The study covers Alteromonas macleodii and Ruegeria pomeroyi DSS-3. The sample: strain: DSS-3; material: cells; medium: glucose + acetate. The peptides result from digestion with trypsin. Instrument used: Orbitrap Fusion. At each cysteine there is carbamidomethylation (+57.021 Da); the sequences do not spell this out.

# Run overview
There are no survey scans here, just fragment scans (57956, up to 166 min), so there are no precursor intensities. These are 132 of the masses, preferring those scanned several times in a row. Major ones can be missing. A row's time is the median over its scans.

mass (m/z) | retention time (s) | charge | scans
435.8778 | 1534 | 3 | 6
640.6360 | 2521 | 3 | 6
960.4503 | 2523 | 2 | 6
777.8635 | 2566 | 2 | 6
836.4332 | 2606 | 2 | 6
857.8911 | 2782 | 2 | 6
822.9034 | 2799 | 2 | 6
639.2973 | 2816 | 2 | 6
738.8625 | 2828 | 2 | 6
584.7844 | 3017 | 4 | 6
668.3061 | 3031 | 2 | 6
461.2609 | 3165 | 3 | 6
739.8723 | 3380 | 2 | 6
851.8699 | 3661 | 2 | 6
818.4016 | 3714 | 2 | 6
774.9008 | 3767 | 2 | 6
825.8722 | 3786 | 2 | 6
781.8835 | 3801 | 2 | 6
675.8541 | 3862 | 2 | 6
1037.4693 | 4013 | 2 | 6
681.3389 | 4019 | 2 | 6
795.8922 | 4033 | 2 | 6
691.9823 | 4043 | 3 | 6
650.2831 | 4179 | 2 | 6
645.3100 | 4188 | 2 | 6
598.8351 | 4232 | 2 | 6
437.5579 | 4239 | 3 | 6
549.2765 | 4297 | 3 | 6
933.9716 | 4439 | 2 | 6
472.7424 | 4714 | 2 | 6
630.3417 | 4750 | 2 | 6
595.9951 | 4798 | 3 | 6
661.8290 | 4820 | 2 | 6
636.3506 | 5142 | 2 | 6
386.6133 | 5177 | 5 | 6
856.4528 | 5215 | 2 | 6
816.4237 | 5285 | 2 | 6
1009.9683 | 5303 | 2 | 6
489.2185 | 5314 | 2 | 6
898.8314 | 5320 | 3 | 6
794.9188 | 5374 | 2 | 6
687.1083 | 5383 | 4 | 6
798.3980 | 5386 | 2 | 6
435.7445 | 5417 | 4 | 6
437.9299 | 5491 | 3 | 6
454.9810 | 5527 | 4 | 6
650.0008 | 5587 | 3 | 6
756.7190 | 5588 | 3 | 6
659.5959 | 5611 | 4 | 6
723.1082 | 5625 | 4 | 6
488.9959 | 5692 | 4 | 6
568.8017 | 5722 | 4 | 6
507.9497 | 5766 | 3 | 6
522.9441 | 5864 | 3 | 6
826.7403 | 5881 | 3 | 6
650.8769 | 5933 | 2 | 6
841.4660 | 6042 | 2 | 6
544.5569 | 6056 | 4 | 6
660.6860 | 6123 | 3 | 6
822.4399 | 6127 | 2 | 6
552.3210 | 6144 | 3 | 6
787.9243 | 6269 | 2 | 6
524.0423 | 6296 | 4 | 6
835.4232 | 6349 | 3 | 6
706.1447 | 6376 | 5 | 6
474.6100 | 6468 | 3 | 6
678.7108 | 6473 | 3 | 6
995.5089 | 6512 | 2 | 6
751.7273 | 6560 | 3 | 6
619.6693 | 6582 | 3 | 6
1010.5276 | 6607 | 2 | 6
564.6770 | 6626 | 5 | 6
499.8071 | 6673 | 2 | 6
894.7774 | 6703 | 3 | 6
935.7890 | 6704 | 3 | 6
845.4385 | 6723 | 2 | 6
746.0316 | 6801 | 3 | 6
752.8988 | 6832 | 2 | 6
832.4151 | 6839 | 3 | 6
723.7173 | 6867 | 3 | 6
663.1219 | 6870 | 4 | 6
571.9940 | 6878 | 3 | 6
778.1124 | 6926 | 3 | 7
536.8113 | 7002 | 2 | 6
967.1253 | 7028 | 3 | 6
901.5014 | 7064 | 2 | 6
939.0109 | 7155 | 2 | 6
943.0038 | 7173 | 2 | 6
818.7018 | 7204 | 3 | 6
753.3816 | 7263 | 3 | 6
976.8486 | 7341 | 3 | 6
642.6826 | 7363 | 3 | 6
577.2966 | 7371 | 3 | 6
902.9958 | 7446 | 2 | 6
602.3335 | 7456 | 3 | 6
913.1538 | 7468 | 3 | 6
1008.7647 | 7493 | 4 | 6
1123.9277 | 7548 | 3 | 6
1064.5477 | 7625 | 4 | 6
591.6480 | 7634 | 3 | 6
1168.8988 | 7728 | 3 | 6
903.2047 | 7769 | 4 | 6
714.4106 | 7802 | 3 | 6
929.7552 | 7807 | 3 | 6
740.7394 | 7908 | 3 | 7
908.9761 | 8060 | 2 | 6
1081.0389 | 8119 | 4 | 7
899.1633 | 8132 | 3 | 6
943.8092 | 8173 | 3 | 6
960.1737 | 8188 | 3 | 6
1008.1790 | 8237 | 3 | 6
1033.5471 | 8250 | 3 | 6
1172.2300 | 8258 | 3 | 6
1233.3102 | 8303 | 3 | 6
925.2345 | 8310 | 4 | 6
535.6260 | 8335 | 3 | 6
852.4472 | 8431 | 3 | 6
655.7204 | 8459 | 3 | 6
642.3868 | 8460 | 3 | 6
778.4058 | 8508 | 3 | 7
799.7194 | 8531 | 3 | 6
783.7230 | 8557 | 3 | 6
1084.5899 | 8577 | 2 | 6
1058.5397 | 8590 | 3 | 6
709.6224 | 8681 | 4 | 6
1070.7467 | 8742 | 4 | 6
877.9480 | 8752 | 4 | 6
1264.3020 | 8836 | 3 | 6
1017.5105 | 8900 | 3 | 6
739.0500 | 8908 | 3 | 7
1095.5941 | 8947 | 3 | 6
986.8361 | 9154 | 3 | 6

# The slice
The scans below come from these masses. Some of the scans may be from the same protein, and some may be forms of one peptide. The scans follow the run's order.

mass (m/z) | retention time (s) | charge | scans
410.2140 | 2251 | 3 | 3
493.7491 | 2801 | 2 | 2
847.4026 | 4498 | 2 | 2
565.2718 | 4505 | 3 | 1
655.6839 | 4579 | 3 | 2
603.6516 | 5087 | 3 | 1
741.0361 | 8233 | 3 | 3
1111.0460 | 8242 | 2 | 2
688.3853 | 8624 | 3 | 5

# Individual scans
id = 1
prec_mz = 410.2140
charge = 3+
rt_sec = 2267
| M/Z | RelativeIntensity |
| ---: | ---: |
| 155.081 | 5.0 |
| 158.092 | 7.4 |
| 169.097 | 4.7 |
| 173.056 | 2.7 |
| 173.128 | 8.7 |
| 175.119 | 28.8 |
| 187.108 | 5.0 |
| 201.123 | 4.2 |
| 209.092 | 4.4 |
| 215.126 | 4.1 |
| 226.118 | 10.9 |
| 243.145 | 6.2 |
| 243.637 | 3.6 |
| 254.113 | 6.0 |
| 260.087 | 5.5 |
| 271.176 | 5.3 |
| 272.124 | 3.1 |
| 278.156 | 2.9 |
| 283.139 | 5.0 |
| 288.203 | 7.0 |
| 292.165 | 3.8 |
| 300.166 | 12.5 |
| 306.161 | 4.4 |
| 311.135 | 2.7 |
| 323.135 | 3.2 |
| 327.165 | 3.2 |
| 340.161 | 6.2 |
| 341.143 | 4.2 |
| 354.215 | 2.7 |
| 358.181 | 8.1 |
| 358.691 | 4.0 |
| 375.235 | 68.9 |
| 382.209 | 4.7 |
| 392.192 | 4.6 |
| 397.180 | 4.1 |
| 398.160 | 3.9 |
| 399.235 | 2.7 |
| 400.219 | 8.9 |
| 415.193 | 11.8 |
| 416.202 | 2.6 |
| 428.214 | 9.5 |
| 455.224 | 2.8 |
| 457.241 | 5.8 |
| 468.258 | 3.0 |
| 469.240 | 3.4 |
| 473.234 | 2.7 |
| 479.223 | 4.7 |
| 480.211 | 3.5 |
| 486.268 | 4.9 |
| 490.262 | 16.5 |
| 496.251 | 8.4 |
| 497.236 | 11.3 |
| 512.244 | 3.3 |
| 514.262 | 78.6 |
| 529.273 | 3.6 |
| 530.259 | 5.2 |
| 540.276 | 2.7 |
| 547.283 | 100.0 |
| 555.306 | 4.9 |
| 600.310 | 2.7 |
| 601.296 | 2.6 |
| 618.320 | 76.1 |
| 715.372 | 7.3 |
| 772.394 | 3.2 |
Assigned peaks: 175.119 y1 +R | 288.203 y2 +L | 375.235 y3 +S | 490.262 y4 +D | 547.283 y5 +G | 618.320 y6 +A | 715.372 y7 +P | 772.394 y8 +G | 243.145 b2 +NK | 457.241 b4 +DV | 514.262 b5 +G | 306.161 b6^2 +P | 158.092 y1-17 | 271.176 y2-17 | 473.234 y4-17 | 529.273 y5-18 | 530.259 y5-17 | 600.310 y6-18 | 601.296 y6-17 | 226.118 b2-17 | 340.161 b3-18 | 341.143 b3-17 | 496.251 b5-18 | 497.236 b5-17 | 486.268 a5 | 155.081 internal GP | 169.097 internal PA | 173.056 internal GD | 173.128 internal SL-28 | 201.123 internal SL | 260.087 internal GDS | 272.124 internal DVG | 283.139 internal GPAG | 400.219 internal KDVG
Proposed sequence: NKDVGPAGDSLR
P(correct): 99%

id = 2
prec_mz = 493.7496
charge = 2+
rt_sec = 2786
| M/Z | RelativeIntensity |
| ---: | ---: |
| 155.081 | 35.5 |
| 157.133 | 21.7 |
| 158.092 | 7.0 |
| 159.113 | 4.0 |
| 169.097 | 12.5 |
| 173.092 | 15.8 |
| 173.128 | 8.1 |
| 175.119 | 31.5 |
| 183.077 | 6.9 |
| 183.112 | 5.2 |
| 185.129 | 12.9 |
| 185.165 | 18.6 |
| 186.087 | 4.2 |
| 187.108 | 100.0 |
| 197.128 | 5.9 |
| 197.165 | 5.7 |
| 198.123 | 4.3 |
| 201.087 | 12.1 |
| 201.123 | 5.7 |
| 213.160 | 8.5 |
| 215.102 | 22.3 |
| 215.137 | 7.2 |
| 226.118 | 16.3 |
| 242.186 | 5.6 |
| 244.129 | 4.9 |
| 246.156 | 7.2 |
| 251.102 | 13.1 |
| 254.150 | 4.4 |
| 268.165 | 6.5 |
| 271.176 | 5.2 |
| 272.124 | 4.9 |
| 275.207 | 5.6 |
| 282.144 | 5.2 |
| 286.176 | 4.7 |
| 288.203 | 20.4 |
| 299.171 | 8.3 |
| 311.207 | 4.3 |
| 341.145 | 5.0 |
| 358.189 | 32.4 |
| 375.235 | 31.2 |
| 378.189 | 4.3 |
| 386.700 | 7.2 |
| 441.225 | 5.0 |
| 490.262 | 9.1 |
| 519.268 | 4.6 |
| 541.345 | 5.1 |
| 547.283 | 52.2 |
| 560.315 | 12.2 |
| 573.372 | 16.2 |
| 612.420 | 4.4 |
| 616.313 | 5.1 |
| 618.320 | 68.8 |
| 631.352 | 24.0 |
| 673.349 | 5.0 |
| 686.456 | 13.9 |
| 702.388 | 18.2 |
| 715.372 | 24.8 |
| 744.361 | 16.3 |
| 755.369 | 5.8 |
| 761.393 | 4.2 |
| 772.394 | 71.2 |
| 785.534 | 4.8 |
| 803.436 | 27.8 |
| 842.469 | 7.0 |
Against scan 1, this peptide measures about 242.14 Da lighter. The peaks in common include that scan's y1, y2, y3, y4, y5, y6, y7 and y8. Moved by the same mass: scan 1's b4 to 215.102 (b2 here), b5 to 272.124 (b3 here).
Assigned peaks: 175.119 y1 +R | 288.203 y2 +L | 375.235 y3 +S | 490.262 y4 +D | 547.283 y5 +G | 618.320 y6 +A | 715.372 y7 +P | 358.189 y7^2 | 772.394 y8 +G | 386.700 y8^2 | 215.102 b2 +DV | 272.124 b3 +G | 158.092 y1-17 | 271.176 y2-17 | 755.369 y8-17 | 378.189 y8-17^2 | 187.108 a2 | 244.129 a3 | 155.081 internal GP | 169.097 internal PA | 173.128 internal SL-28 | 183.112 internal SL-18 | 201.123 internal SL | 226.118 internal GPA | 254.150 internal VGP | 341.145 internal PAGD
Proposed sequence: DVGPAGDSLR
P(correct): 99%

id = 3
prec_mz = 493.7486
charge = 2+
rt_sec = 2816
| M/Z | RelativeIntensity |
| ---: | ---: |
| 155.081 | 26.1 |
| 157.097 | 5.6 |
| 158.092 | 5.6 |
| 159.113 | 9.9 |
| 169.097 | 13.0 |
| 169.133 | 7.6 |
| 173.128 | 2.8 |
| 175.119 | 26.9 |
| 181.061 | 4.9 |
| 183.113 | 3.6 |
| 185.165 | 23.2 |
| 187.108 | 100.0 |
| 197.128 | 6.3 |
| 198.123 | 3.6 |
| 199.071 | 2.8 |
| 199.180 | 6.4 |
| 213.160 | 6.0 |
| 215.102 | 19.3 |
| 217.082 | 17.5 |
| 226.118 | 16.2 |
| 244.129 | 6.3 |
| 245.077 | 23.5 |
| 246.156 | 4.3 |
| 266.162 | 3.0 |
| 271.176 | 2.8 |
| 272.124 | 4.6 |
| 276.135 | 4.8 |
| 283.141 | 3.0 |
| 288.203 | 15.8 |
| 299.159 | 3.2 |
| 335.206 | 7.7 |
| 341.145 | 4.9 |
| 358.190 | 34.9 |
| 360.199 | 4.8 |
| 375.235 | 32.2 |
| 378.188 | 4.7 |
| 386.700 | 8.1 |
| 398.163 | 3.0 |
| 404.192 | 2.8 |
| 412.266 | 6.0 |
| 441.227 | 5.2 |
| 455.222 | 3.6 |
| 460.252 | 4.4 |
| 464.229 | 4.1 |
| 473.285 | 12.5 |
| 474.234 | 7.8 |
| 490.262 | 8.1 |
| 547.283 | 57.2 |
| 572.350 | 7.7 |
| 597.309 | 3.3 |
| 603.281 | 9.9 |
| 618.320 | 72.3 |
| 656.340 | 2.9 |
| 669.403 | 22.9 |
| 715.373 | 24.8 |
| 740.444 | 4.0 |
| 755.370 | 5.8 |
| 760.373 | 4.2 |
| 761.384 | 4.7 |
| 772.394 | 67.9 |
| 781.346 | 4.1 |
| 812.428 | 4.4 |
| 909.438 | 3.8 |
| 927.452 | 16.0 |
The same precursor as scan 2 and at about the same time. The peaks in common include that scan's y3, y4, y5, y6, y7, y7^2, y8 and y8^2.
Assigned peaks: 175.119 y1 +R | 288.203 y2 +L | 375.235 y3 +S | 490.262 y4 +D | 547.283 y5 +G | 618.320 y6 +A | 715.373 y7 +P | 358.190 y7^2 | 772.394 y8 +G | 386.700 y8^2 | 215.102 b2 +DV | 272.124 b3 +G | 158.092 y1-17 | 271.176 y2-17 | 755.370 y8-17 | 378.188 y8-17^2 | 187.108 a2 | 244.129 a3 | 155.081 internal GP | 157.097 internal VG | 169.097 internal PA | 226.118 internal GPA | 283.141 internal GPAG | 341.145 internal PAGD
Proposed sequence: DVGPAGDSLR
P(correct): 99%
Likely also present: DEAPVLNAR, 2+, precursor 492.76. Ions: 245.077 b2 | 246.156 y2 | 360.199 y3 | 473.285 y4 | 572.350 y5 | 669.403 y6 | 740.444 y7

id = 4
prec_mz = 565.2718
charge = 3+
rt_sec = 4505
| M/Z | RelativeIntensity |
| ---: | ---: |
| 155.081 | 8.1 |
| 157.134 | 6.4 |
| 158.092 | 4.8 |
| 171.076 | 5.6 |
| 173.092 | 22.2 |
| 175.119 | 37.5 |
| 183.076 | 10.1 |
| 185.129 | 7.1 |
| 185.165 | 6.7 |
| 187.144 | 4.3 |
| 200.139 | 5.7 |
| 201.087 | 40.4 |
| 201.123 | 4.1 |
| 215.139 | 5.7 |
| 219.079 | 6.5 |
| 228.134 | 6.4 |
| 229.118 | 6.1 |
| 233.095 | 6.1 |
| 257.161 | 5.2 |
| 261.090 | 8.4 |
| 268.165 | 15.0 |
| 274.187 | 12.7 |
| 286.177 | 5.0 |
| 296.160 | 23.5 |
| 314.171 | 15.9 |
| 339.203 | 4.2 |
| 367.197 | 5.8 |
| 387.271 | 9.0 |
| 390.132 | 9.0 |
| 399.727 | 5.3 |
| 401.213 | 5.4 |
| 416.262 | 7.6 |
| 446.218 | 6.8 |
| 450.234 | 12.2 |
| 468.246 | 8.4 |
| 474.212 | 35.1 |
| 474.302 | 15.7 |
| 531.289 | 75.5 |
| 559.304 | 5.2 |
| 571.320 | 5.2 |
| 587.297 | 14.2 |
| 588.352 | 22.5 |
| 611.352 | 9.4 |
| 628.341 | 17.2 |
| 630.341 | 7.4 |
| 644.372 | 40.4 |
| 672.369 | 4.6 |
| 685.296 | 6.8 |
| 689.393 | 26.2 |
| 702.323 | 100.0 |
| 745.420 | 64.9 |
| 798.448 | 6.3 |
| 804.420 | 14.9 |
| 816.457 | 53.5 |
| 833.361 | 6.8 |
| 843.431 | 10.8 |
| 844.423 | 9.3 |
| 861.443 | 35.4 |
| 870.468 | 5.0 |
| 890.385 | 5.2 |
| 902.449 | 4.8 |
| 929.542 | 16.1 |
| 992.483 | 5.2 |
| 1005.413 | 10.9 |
Assigned peaks: 175.119 y1 +R | 274.187 y2 +V | 387.271 y3 +I | 474.302 y4 +S | 588.352 y5 +N | 689.393 y6 +T | 804.420 y7 +D | 861.443 y8 +G | 992.483 y9 +M | 474.212 b4 | 587.297 b5 +I | 702.323 b6 +D | 833.361 b7 +M | 890.385 b8 +G | 1005.413 b9 +D | 158.092 y1-17 | 257.161 y2-17 | 571.320 y5-17 | 672.369 y6-17 | 843.431 y8-18 | 844.423 y8-17 | 685.296 b6-17 | 446.218 a4 | 559.304 a5 | 201.123 internal SI | 229.118 internal ID
Proposed sequence: RMGEIDMGDTNSIVR
P(correct): 99%
Likely also present: EALATLGGIER, 2+, precursor 565.31. Ions: 201.087 b2 | 314.171 b3 | 531.289 y5 | 644.372 y6 | 745.420 y7 | 816.457 y8 | 929.542 y9

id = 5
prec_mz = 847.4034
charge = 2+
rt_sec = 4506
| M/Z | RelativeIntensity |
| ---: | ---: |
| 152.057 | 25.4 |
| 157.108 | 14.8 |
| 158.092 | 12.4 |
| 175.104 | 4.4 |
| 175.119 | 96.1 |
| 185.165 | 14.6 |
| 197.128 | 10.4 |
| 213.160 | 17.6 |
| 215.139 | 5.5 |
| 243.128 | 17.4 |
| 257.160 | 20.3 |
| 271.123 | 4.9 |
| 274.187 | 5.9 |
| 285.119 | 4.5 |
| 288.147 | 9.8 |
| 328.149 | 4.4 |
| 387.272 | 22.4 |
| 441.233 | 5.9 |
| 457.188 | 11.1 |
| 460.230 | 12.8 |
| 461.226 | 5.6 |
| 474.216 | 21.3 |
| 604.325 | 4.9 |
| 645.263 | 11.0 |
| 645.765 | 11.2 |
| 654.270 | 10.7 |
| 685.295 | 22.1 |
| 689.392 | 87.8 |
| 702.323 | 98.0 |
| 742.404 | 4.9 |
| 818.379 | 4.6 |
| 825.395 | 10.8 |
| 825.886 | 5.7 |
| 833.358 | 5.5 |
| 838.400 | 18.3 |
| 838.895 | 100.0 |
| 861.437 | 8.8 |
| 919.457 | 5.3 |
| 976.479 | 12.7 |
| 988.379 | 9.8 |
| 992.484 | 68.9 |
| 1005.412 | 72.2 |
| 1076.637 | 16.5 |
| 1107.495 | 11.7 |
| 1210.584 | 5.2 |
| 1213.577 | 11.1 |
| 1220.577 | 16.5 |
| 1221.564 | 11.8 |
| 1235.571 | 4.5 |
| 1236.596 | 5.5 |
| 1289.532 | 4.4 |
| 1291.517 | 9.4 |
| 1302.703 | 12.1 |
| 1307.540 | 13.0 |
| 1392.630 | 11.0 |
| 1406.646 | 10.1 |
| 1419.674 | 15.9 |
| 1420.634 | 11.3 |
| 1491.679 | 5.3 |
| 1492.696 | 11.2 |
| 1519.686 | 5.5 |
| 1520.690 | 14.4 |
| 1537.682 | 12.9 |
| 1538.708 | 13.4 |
The same neutral mass as scan 4, at another charge and at about the same time. The peaks in common include that scan's b7, b9, y1, y2, y3, y6, y8 and y9.
Assigned peaks: 175.119 y1 +R | 274.187 y2 +V | 387.272 y3 +I | 689.392 y6 +TNS | 861.437 y8 +GD | 992.484 y9 +M | 1107.495 y10 +D | 1220.577 y11 +I | 1406.646 y13 +GE | 1537.682 y14 +M | 288.147 b2 +RM | 474.216 b4 +GE | 702.323 b6 +ID | 833.358 b7 +M | 1005.412 b9 +GD | 1307.540 b12 +TNS | 654.270 b12^2 | 1420.634 b13 +I | 1519.686 b14 +V | 157.108 y1-18 | 158.092 y1-17 | 257.160 y2-17 | 1520.690 y14-17 | 271.123 b2-17 | 328.149 b3-17 | 457.188 b4-17 | 685.295 b6-17 | 988.379 b9-17 | 1289.532 b12-18 | 645.263 b12-18^2 | 645.765 b12-17^2 | 1392.630 a13 | 838.400 prec-18^2 | 838.895 prec-17^2 | 185.165 internal IV-28 | 213.160 internal IV
Proposed sequence: RMGEIDMGDTNSIVR
P(correct): 99%

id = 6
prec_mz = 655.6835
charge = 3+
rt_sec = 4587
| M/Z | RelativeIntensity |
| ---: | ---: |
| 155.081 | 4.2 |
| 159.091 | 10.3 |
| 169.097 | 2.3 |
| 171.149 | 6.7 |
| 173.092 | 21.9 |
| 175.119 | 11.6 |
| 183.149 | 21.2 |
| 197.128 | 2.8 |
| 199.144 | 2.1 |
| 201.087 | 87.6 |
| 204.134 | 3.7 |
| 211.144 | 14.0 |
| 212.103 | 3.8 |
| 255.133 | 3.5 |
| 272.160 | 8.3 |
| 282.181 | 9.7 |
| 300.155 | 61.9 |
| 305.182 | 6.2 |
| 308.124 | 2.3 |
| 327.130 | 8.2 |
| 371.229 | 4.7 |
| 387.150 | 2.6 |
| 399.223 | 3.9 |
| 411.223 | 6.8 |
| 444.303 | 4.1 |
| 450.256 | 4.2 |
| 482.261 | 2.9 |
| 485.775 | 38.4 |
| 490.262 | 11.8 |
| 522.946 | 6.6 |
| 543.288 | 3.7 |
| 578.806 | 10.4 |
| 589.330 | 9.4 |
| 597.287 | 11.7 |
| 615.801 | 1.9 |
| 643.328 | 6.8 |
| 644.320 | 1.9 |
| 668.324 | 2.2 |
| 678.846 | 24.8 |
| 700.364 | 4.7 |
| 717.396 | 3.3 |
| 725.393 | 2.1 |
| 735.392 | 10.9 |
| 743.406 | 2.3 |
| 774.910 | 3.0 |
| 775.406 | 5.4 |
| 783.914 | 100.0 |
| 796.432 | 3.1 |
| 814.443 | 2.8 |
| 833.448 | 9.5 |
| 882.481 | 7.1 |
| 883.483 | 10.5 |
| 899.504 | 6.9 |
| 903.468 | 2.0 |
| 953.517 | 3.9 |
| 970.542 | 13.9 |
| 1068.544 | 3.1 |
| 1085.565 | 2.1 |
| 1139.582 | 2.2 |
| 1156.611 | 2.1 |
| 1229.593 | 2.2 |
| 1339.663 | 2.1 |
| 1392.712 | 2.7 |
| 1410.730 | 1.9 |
Assigned peaks: 175.119 y1 +R | 444.303 y3 +IR | 899.504 y8 | 450.256 y8^2 | 970.542 y9 +A | 485.775 y9^2 | 1085.565 y10 +D | 543.288 y10^2 | 1156.611 y11 +A | 578.806 y11^2 | 643.328 y12^2 +E | 678.846 y13^2 +A | 735.392 y14^2 +L | 783.914 y15^2 +P | 833.448 y16^2 +V | 201.087 b2 +AE | 300.155 b3 +V | 399.223 b4 +V | 882.481 y8-17 | 953.517 y9-17 | 1068.544 y10-17 | 1139.582 y11-17 | 1339.663 y13-17 | 774.910 y15-18^2 | 775.406 y15-17^2 | 173.092 a2 | 272.160 a3 | 371.229 a4 | 169.097 internal AP | 171.149 internal VV-28 | 183.149 internal PL-28 | 197.128 internal VP | 199.144 internal VV | 211.144 internal PL | 282.181 internal PLA | 387.150 internal AEAD | 411.223 internal PLAE | 482.261 internal PLAEA | 597.287 internal PLAEAD
Proposed sequence: AEVVPLAEADAPASAEIRR
P(correct): 99%
Likely also present: AAVDSGYAPNDWQVGQTGK, 3+, precursor 655.31. Ions: 204.134 y2 | 305.182 y3 | 490.262 y5 | 589.330 y6 | 903.468 y8 | 1229.593 y11

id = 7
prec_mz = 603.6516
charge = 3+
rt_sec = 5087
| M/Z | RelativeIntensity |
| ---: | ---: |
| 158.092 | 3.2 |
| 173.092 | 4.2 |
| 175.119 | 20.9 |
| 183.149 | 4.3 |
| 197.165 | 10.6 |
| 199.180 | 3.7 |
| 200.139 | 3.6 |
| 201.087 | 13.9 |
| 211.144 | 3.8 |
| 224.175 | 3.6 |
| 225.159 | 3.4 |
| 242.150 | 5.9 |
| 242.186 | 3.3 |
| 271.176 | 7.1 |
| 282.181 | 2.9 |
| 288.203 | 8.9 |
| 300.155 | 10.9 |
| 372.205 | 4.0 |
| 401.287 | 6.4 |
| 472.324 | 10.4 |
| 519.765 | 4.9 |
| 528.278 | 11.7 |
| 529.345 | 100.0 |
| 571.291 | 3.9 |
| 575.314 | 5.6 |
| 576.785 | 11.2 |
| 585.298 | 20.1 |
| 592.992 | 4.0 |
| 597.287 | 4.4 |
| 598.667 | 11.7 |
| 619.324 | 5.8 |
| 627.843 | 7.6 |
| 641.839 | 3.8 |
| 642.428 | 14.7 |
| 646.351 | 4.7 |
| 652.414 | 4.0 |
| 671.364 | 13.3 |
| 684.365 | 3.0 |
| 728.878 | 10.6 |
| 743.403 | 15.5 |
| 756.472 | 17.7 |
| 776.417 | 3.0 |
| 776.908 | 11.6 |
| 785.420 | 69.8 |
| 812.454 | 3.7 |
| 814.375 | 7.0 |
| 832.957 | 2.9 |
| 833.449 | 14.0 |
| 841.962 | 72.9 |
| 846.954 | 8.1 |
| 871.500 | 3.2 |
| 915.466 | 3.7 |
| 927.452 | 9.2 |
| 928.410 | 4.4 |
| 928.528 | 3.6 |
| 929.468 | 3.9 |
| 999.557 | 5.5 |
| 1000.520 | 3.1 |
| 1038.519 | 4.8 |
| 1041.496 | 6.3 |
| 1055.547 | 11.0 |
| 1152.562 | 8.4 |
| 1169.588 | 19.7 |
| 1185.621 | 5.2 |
Compared with scan 6, the neutral mass is about 156.10 Da lighter. Recurring here: scan 6's b2, b3 and y1. Moved by the same mass, divided by the ion's charge: scan 6's y3 to 288.203 (y2 here), y8 to 743.403 (y7 here), y8^2 to 372.205 (y7^2 here), y10 to 929.468 (y9 here).
Assigned peaks: 175.119 y1 +R | 288.203 y2 +I | 575.314 y5 +SAE | 646.351 y6 +A | 743.403 y7 +P | 372.205 y7^2 | 929.468 y9 +DA | 201.087 b2 +AE | 300.155 b3 +V | 158.092 y1-17 | 271.176 y2-17 | 173.092 a2
Proposed sequence: AEVVPLAEADAPASAEIR
P(correct): 99%
Likely also present: KLLDRGEAGDNIGALLR, 3+, precursor 604.34. Ions: 242.186 b2 | 401.287 y3 | 472.324 y4 | 529.345 y5 | 642.428 y6 | 756.472 y7 | 871.500 y8 | 999.557 y10 | 1055.547 b10 | 1169.588 b11 | 1185.621 y12

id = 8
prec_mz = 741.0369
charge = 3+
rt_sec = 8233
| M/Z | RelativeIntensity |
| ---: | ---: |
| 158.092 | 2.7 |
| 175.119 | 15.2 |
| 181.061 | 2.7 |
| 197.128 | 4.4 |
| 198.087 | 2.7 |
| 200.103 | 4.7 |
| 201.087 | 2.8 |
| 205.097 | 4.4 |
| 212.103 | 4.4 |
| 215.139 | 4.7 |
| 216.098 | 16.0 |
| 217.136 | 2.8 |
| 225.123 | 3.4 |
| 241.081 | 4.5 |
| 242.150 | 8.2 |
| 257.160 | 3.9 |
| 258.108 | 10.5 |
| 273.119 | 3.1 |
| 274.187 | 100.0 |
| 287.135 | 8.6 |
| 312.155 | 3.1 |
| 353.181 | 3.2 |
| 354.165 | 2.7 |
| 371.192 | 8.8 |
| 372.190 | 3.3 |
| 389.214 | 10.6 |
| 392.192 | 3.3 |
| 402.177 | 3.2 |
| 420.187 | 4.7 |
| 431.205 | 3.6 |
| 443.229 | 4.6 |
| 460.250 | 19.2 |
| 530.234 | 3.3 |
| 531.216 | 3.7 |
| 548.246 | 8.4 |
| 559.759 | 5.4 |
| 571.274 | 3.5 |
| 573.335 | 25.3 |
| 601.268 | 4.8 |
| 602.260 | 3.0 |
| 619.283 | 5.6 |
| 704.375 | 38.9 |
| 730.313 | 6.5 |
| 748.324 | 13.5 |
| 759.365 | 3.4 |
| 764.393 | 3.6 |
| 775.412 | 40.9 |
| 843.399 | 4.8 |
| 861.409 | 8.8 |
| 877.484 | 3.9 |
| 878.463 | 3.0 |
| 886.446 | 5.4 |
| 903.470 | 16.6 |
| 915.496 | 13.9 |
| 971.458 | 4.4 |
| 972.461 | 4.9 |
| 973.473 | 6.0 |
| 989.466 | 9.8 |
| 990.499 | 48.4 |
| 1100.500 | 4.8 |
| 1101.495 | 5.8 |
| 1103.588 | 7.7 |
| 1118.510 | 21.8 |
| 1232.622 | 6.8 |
Assigned peaks: 175.119 y1 +R | 274.187 y2 +V | 389.214 y3 +D | 460.250 y4 +A | 573.335 y5 +L | 704.375 y6 +M | 775.412 y7 +A | 903.470 y8 +Q | 990.499 y9 +S | 1103.588 y10 +I | 1232.622 y11 +E | 205.097 b2 +FG | 420.187 b5 +SGA | 548.246 b6 +Q | 619.283 b7 +A | 748.324 b8 +E | 861.409 b9 +L | 989.466 b10 +Q | 1118.510 b11 +E | 158.092 y1-17 | 257.160 y2-17 | 372.190 y3-17 | 886.446 y8-17 | 973.473 y9-17 | 402.177 b5-18 | 530.234 b6-18 | 531.216 b6-17 | 601.268 b7-18 | 602.260 b7-17 | 730.313 b8-18 | 843.399 b9-18 | 971.458 b10-18 | 1100.500 b11-18 | 392.192 a5 | 198.087 internal SQ-18 | 200.103 internal AQ | 201.087 internal AE | 216.098 internal SQ | 242.150 internal LQ | 258.108 internal QE | 273.119 internal GSGA | 287.135 internal SQA | 353.181 internal ELQ-18 | 371.192 internal ELQ | 972.461 b10-18 13C | 1101.495 b11-18 13C
Proposed sequence: FGSGAQAELQEISQAMLADVR
P(correct): 99%

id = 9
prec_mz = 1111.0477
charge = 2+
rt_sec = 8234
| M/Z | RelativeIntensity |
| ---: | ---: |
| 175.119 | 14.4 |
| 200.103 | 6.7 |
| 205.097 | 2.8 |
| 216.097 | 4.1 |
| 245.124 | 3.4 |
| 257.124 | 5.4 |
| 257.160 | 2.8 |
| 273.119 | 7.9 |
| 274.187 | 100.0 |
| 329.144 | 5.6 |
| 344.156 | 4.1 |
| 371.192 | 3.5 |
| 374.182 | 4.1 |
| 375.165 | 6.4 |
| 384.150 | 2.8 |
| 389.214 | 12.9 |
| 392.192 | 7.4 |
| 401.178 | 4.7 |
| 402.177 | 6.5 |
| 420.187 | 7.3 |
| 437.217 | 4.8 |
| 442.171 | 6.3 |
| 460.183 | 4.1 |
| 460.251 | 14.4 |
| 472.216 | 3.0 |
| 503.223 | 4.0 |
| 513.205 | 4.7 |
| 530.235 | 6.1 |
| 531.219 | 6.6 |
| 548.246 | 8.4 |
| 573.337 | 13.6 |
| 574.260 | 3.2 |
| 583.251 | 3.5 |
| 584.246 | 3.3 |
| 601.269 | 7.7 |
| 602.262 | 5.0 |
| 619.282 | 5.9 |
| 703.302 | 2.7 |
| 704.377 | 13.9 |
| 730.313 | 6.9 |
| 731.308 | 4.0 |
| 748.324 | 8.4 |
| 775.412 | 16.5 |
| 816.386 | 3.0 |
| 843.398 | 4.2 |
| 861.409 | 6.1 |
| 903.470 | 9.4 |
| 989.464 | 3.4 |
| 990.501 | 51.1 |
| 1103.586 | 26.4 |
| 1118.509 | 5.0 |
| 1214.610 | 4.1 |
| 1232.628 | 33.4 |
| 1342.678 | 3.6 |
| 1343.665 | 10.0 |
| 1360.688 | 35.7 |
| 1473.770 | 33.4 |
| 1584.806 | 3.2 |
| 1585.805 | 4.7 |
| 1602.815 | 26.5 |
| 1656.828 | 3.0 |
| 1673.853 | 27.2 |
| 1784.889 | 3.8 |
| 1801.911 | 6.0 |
The same neutral mass as scan 8, at another charge and at about the same time. Shared peaks include that scan's y4, y5, y6, y7, y8, y9, y10 and y11.
Assigned peaks: 175.119 y1 +R | 274.187 y2 +V | 389.214 y3 +D | 460.251 y4 +A | 573.337 y5 +L | 704.377 y6 +M | 775.412 y7 +A | 903.470 y8 +Q | 990.501 y9 +S | 1103.586 y10 +I | 1232.628 y11 +E | 1360.688 y12 +Q | 1473.770 y13 +L | 1602.815 y14 +E | 1673.853 y15 +A | 1801.911 y16 +Q | 205.097 b2 +FG | 420.187 b5 +SGA | 548.246 b6 +Q | 619.282 b7 +A | 748.324 b8 +E | 861.409 b9 +L | 989.464 b10 +Q | 1118.509 b11 +E | 257.160 y2-17 | 1214.610 y11-18 | 1342.678 y12-18 | 1343.665 y12-17 | 1584.806 y14-18 | 1656.828 y15-17 | 1784.889 y16-17 | 402.177 b5-18 | 530.235 b6-18 | 531.219 b6-17 | 601.269 b7-18 | 602.262 b7-17 | 730.313 b8-18 | 843.398 b9-18 | 392.192 a5 | 200.103 internal AQ | 216.097 internal SQ | 257.124 internal GAQ | 273.119 internal GSGA | 329.144 internal QAE | 344.156 internal SGAQ | 371.192 internal ELQ | 1585.805 y14-18 13C
Proposed sequence: FGSGAQAELQEISQAMLADVR
P(correct): 99%

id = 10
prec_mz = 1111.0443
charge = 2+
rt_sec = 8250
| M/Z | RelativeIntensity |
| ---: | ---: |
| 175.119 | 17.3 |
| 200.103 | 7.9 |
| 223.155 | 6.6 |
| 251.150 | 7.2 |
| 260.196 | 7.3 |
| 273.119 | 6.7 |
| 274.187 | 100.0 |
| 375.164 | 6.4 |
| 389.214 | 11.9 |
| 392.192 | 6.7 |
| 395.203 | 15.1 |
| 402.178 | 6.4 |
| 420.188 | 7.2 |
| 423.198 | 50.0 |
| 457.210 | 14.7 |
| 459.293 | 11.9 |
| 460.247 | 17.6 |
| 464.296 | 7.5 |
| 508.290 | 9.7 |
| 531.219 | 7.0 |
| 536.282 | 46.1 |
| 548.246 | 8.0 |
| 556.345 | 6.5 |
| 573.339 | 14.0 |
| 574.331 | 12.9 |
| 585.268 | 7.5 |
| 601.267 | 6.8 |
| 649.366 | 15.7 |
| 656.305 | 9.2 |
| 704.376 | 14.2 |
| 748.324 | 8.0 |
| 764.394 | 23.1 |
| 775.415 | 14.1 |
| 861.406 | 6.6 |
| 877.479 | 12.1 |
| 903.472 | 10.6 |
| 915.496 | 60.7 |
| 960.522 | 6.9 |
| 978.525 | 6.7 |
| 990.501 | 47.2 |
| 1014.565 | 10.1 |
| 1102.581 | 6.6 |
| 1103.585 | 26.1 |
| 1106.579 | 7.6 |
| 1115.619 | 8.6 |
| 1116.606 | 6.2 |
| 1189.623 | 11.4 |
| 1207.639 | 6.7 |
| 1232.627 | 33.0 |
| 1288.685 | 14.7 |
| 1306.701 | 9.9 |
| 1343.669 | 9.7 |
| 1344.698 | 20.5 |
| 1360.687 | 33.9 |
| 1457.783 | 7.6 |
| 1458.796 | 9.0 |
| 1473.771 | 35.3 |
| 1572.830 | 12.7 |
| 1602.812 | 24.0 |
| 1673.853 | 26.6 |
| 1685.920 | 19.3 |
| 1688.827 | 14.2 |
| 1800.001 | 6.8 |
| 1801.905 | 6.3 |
The same precursor as scan 9 and at about the same time. The peaks in common include scan 9's y9, y10, y11, y12, y13, y14, y15 and y16.
Assigned peaks: 175.119 y1 +R | 274.187 y2 +V | 389.214 y3 +D | 460.247 y4 +A | 573.339 y5 +L | 704.376 y6 +M | 775.415 y7 +A | 903.472 y8 +Q | 990.501 y9 +S | 1103.585 y10 +I | 1232.627 y11 +E | 1360.687 y12 +Q | 1473.771 y13 +L | 1602.812 y14 +E | 1673.853 y15 +A | 1801.905 y16 +Q | 420.188 b5 | 548.246 b6 +Q | 748.324 b8 +AE | 861.406 b9 +L | 1343.669 y12-17 | 402.178 b5-18 | 531.219 b6-17 | 601.267 b7-18 | 392.192 a5 | 200.103 internal AQ | 273.119 internal GSGA
Proposed sequence: FGSGAQAELQEISQAMLADVR
P(correct): 99%

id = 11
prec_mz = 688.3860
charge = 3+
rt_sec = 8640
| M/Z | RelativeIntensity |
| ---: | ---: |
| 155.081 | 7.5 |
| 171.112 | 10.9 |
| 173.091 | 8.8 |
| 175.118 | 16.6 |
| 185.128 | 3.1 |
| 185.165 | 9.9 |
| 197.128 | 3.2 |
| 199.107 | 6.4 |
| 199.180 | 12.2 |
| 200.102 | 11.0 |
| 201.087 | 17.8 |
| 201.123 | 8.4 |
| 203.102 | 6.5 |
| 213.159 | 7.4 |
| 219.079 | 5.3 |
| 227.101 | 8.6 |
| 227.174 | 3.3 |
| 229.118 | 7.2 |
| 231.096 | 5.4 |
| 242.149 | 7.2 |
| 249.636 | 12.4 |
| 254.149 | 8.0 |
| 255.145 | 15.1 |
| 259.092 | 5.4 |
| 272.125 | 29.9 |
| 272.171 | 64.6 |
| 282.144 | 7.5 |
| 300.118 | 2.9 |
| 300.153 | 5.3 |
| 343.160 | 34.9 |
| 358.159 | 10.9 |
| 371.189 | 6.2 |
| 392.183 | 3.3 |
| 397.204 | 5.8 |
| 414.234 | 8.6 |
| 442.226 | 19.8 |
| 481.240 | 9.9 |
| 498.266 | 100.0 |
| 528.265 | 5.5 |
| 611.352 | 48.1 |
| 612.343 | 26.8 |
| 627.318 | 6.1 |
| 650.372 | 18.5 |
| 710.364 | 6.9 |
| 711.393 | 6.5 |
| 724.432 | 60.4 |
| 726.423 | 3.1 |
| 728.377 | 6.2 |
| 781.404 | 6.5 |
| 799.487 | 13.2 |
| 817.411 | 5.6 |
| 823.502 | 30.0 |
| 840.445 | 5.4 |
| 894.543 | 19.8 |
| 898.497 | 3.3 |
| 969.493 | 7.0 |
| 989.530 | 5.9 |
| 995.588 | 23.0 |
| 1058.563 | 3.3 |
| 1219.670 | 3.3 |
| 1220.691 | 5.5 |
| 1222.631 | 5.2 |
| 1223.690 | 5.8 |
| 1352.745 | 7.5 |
Assigned peaks: 175.118 y1 +R | 272.171 y2 +P | 498.266 y4 +PE | 249.636 y4^2 | 611.352 y5 +L | 724.432 y6 +I | 823.502 y7 +V | 894.543 y8 +A | 995.588 y9 +T | 1223.690 y11 +EV | 1352.745 y12 +E | 726.423 y13^2 +V | 272.125 b3 +AAE | 343.160 b4 +A | 442.226 b5 +V | 612.343 b7 +GL | 711.393 b8 +V | 840.445 b9 +E | 969.493 b10 +E | 255.145 y2-17 | 481.240 b6-18 | 1222.631 b13-18 | 414.234 a5 | 155.081 internal TA-18 | 171.112 internal AV | 173.091 internal TA | 185.165 internal LV-28 | 199.107 internal PE-28 | 199.180 internal IL-28 | 201.087 internal AE | 201.123 internal VT | 213.159 internal LV | 227.101 internal PE | 227.174 internal IL | 229.118 internal VE | 231.096 internal EE-28 | 259.092 internal EE | 282.144 internal EAV-18 | 300.153 internal EAV | 358.159 internal VEE | 371.189 internal AEAV
Proposed sequence: AAEAVGLVEEVTAVILPEPR
P(correct): 99%

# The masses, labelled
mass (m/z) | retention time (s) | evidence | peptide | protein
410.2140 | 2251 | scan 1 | NKDVGPAGDSLR | Tellurite resistance protein (Q5LP64)
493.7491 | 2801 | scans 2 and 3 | DVGPAGDSLR | Tellurite resistance protein (Q5LP64)
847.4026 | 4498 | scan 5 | RMGEIDMGDTNSIVR | Tellurite resistance protein (Q5LP64)
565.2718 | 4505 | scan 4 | RMGEIDMGDTNSIVR | Tellurite resistance protein (Q5LP64)
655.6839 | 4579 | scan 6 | AEVVPLAEADAPASAEIRR | Tellurite resistance protein (Q5LP64)
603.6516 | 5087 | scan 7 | AEVVPLAEADAPASAEIR | Tellurite resistance protein (Q5LP64)
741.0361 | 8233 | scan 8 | FGSGAQAELQEISQAMLADVR | Tellurite resistance protein (Q5LP64)
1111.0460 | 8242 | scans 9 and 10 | FGSGAQAELQEISQAMLADVR | Tellurite resistance protein (Q5LP64)
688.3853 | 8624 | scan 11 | AAEAVGLVEEVTAVILPEPR | Tellurite resistance protein (Q5LP64)

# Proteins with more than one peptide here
- Scans 1, 2, 3, 4, 5, 6, 7, 8, 9, 10 and 11: 7 peptides of Tellurite resistance protein (SPO2986, Q5LP64). These scans cover residues 9-95 of its 396 residues.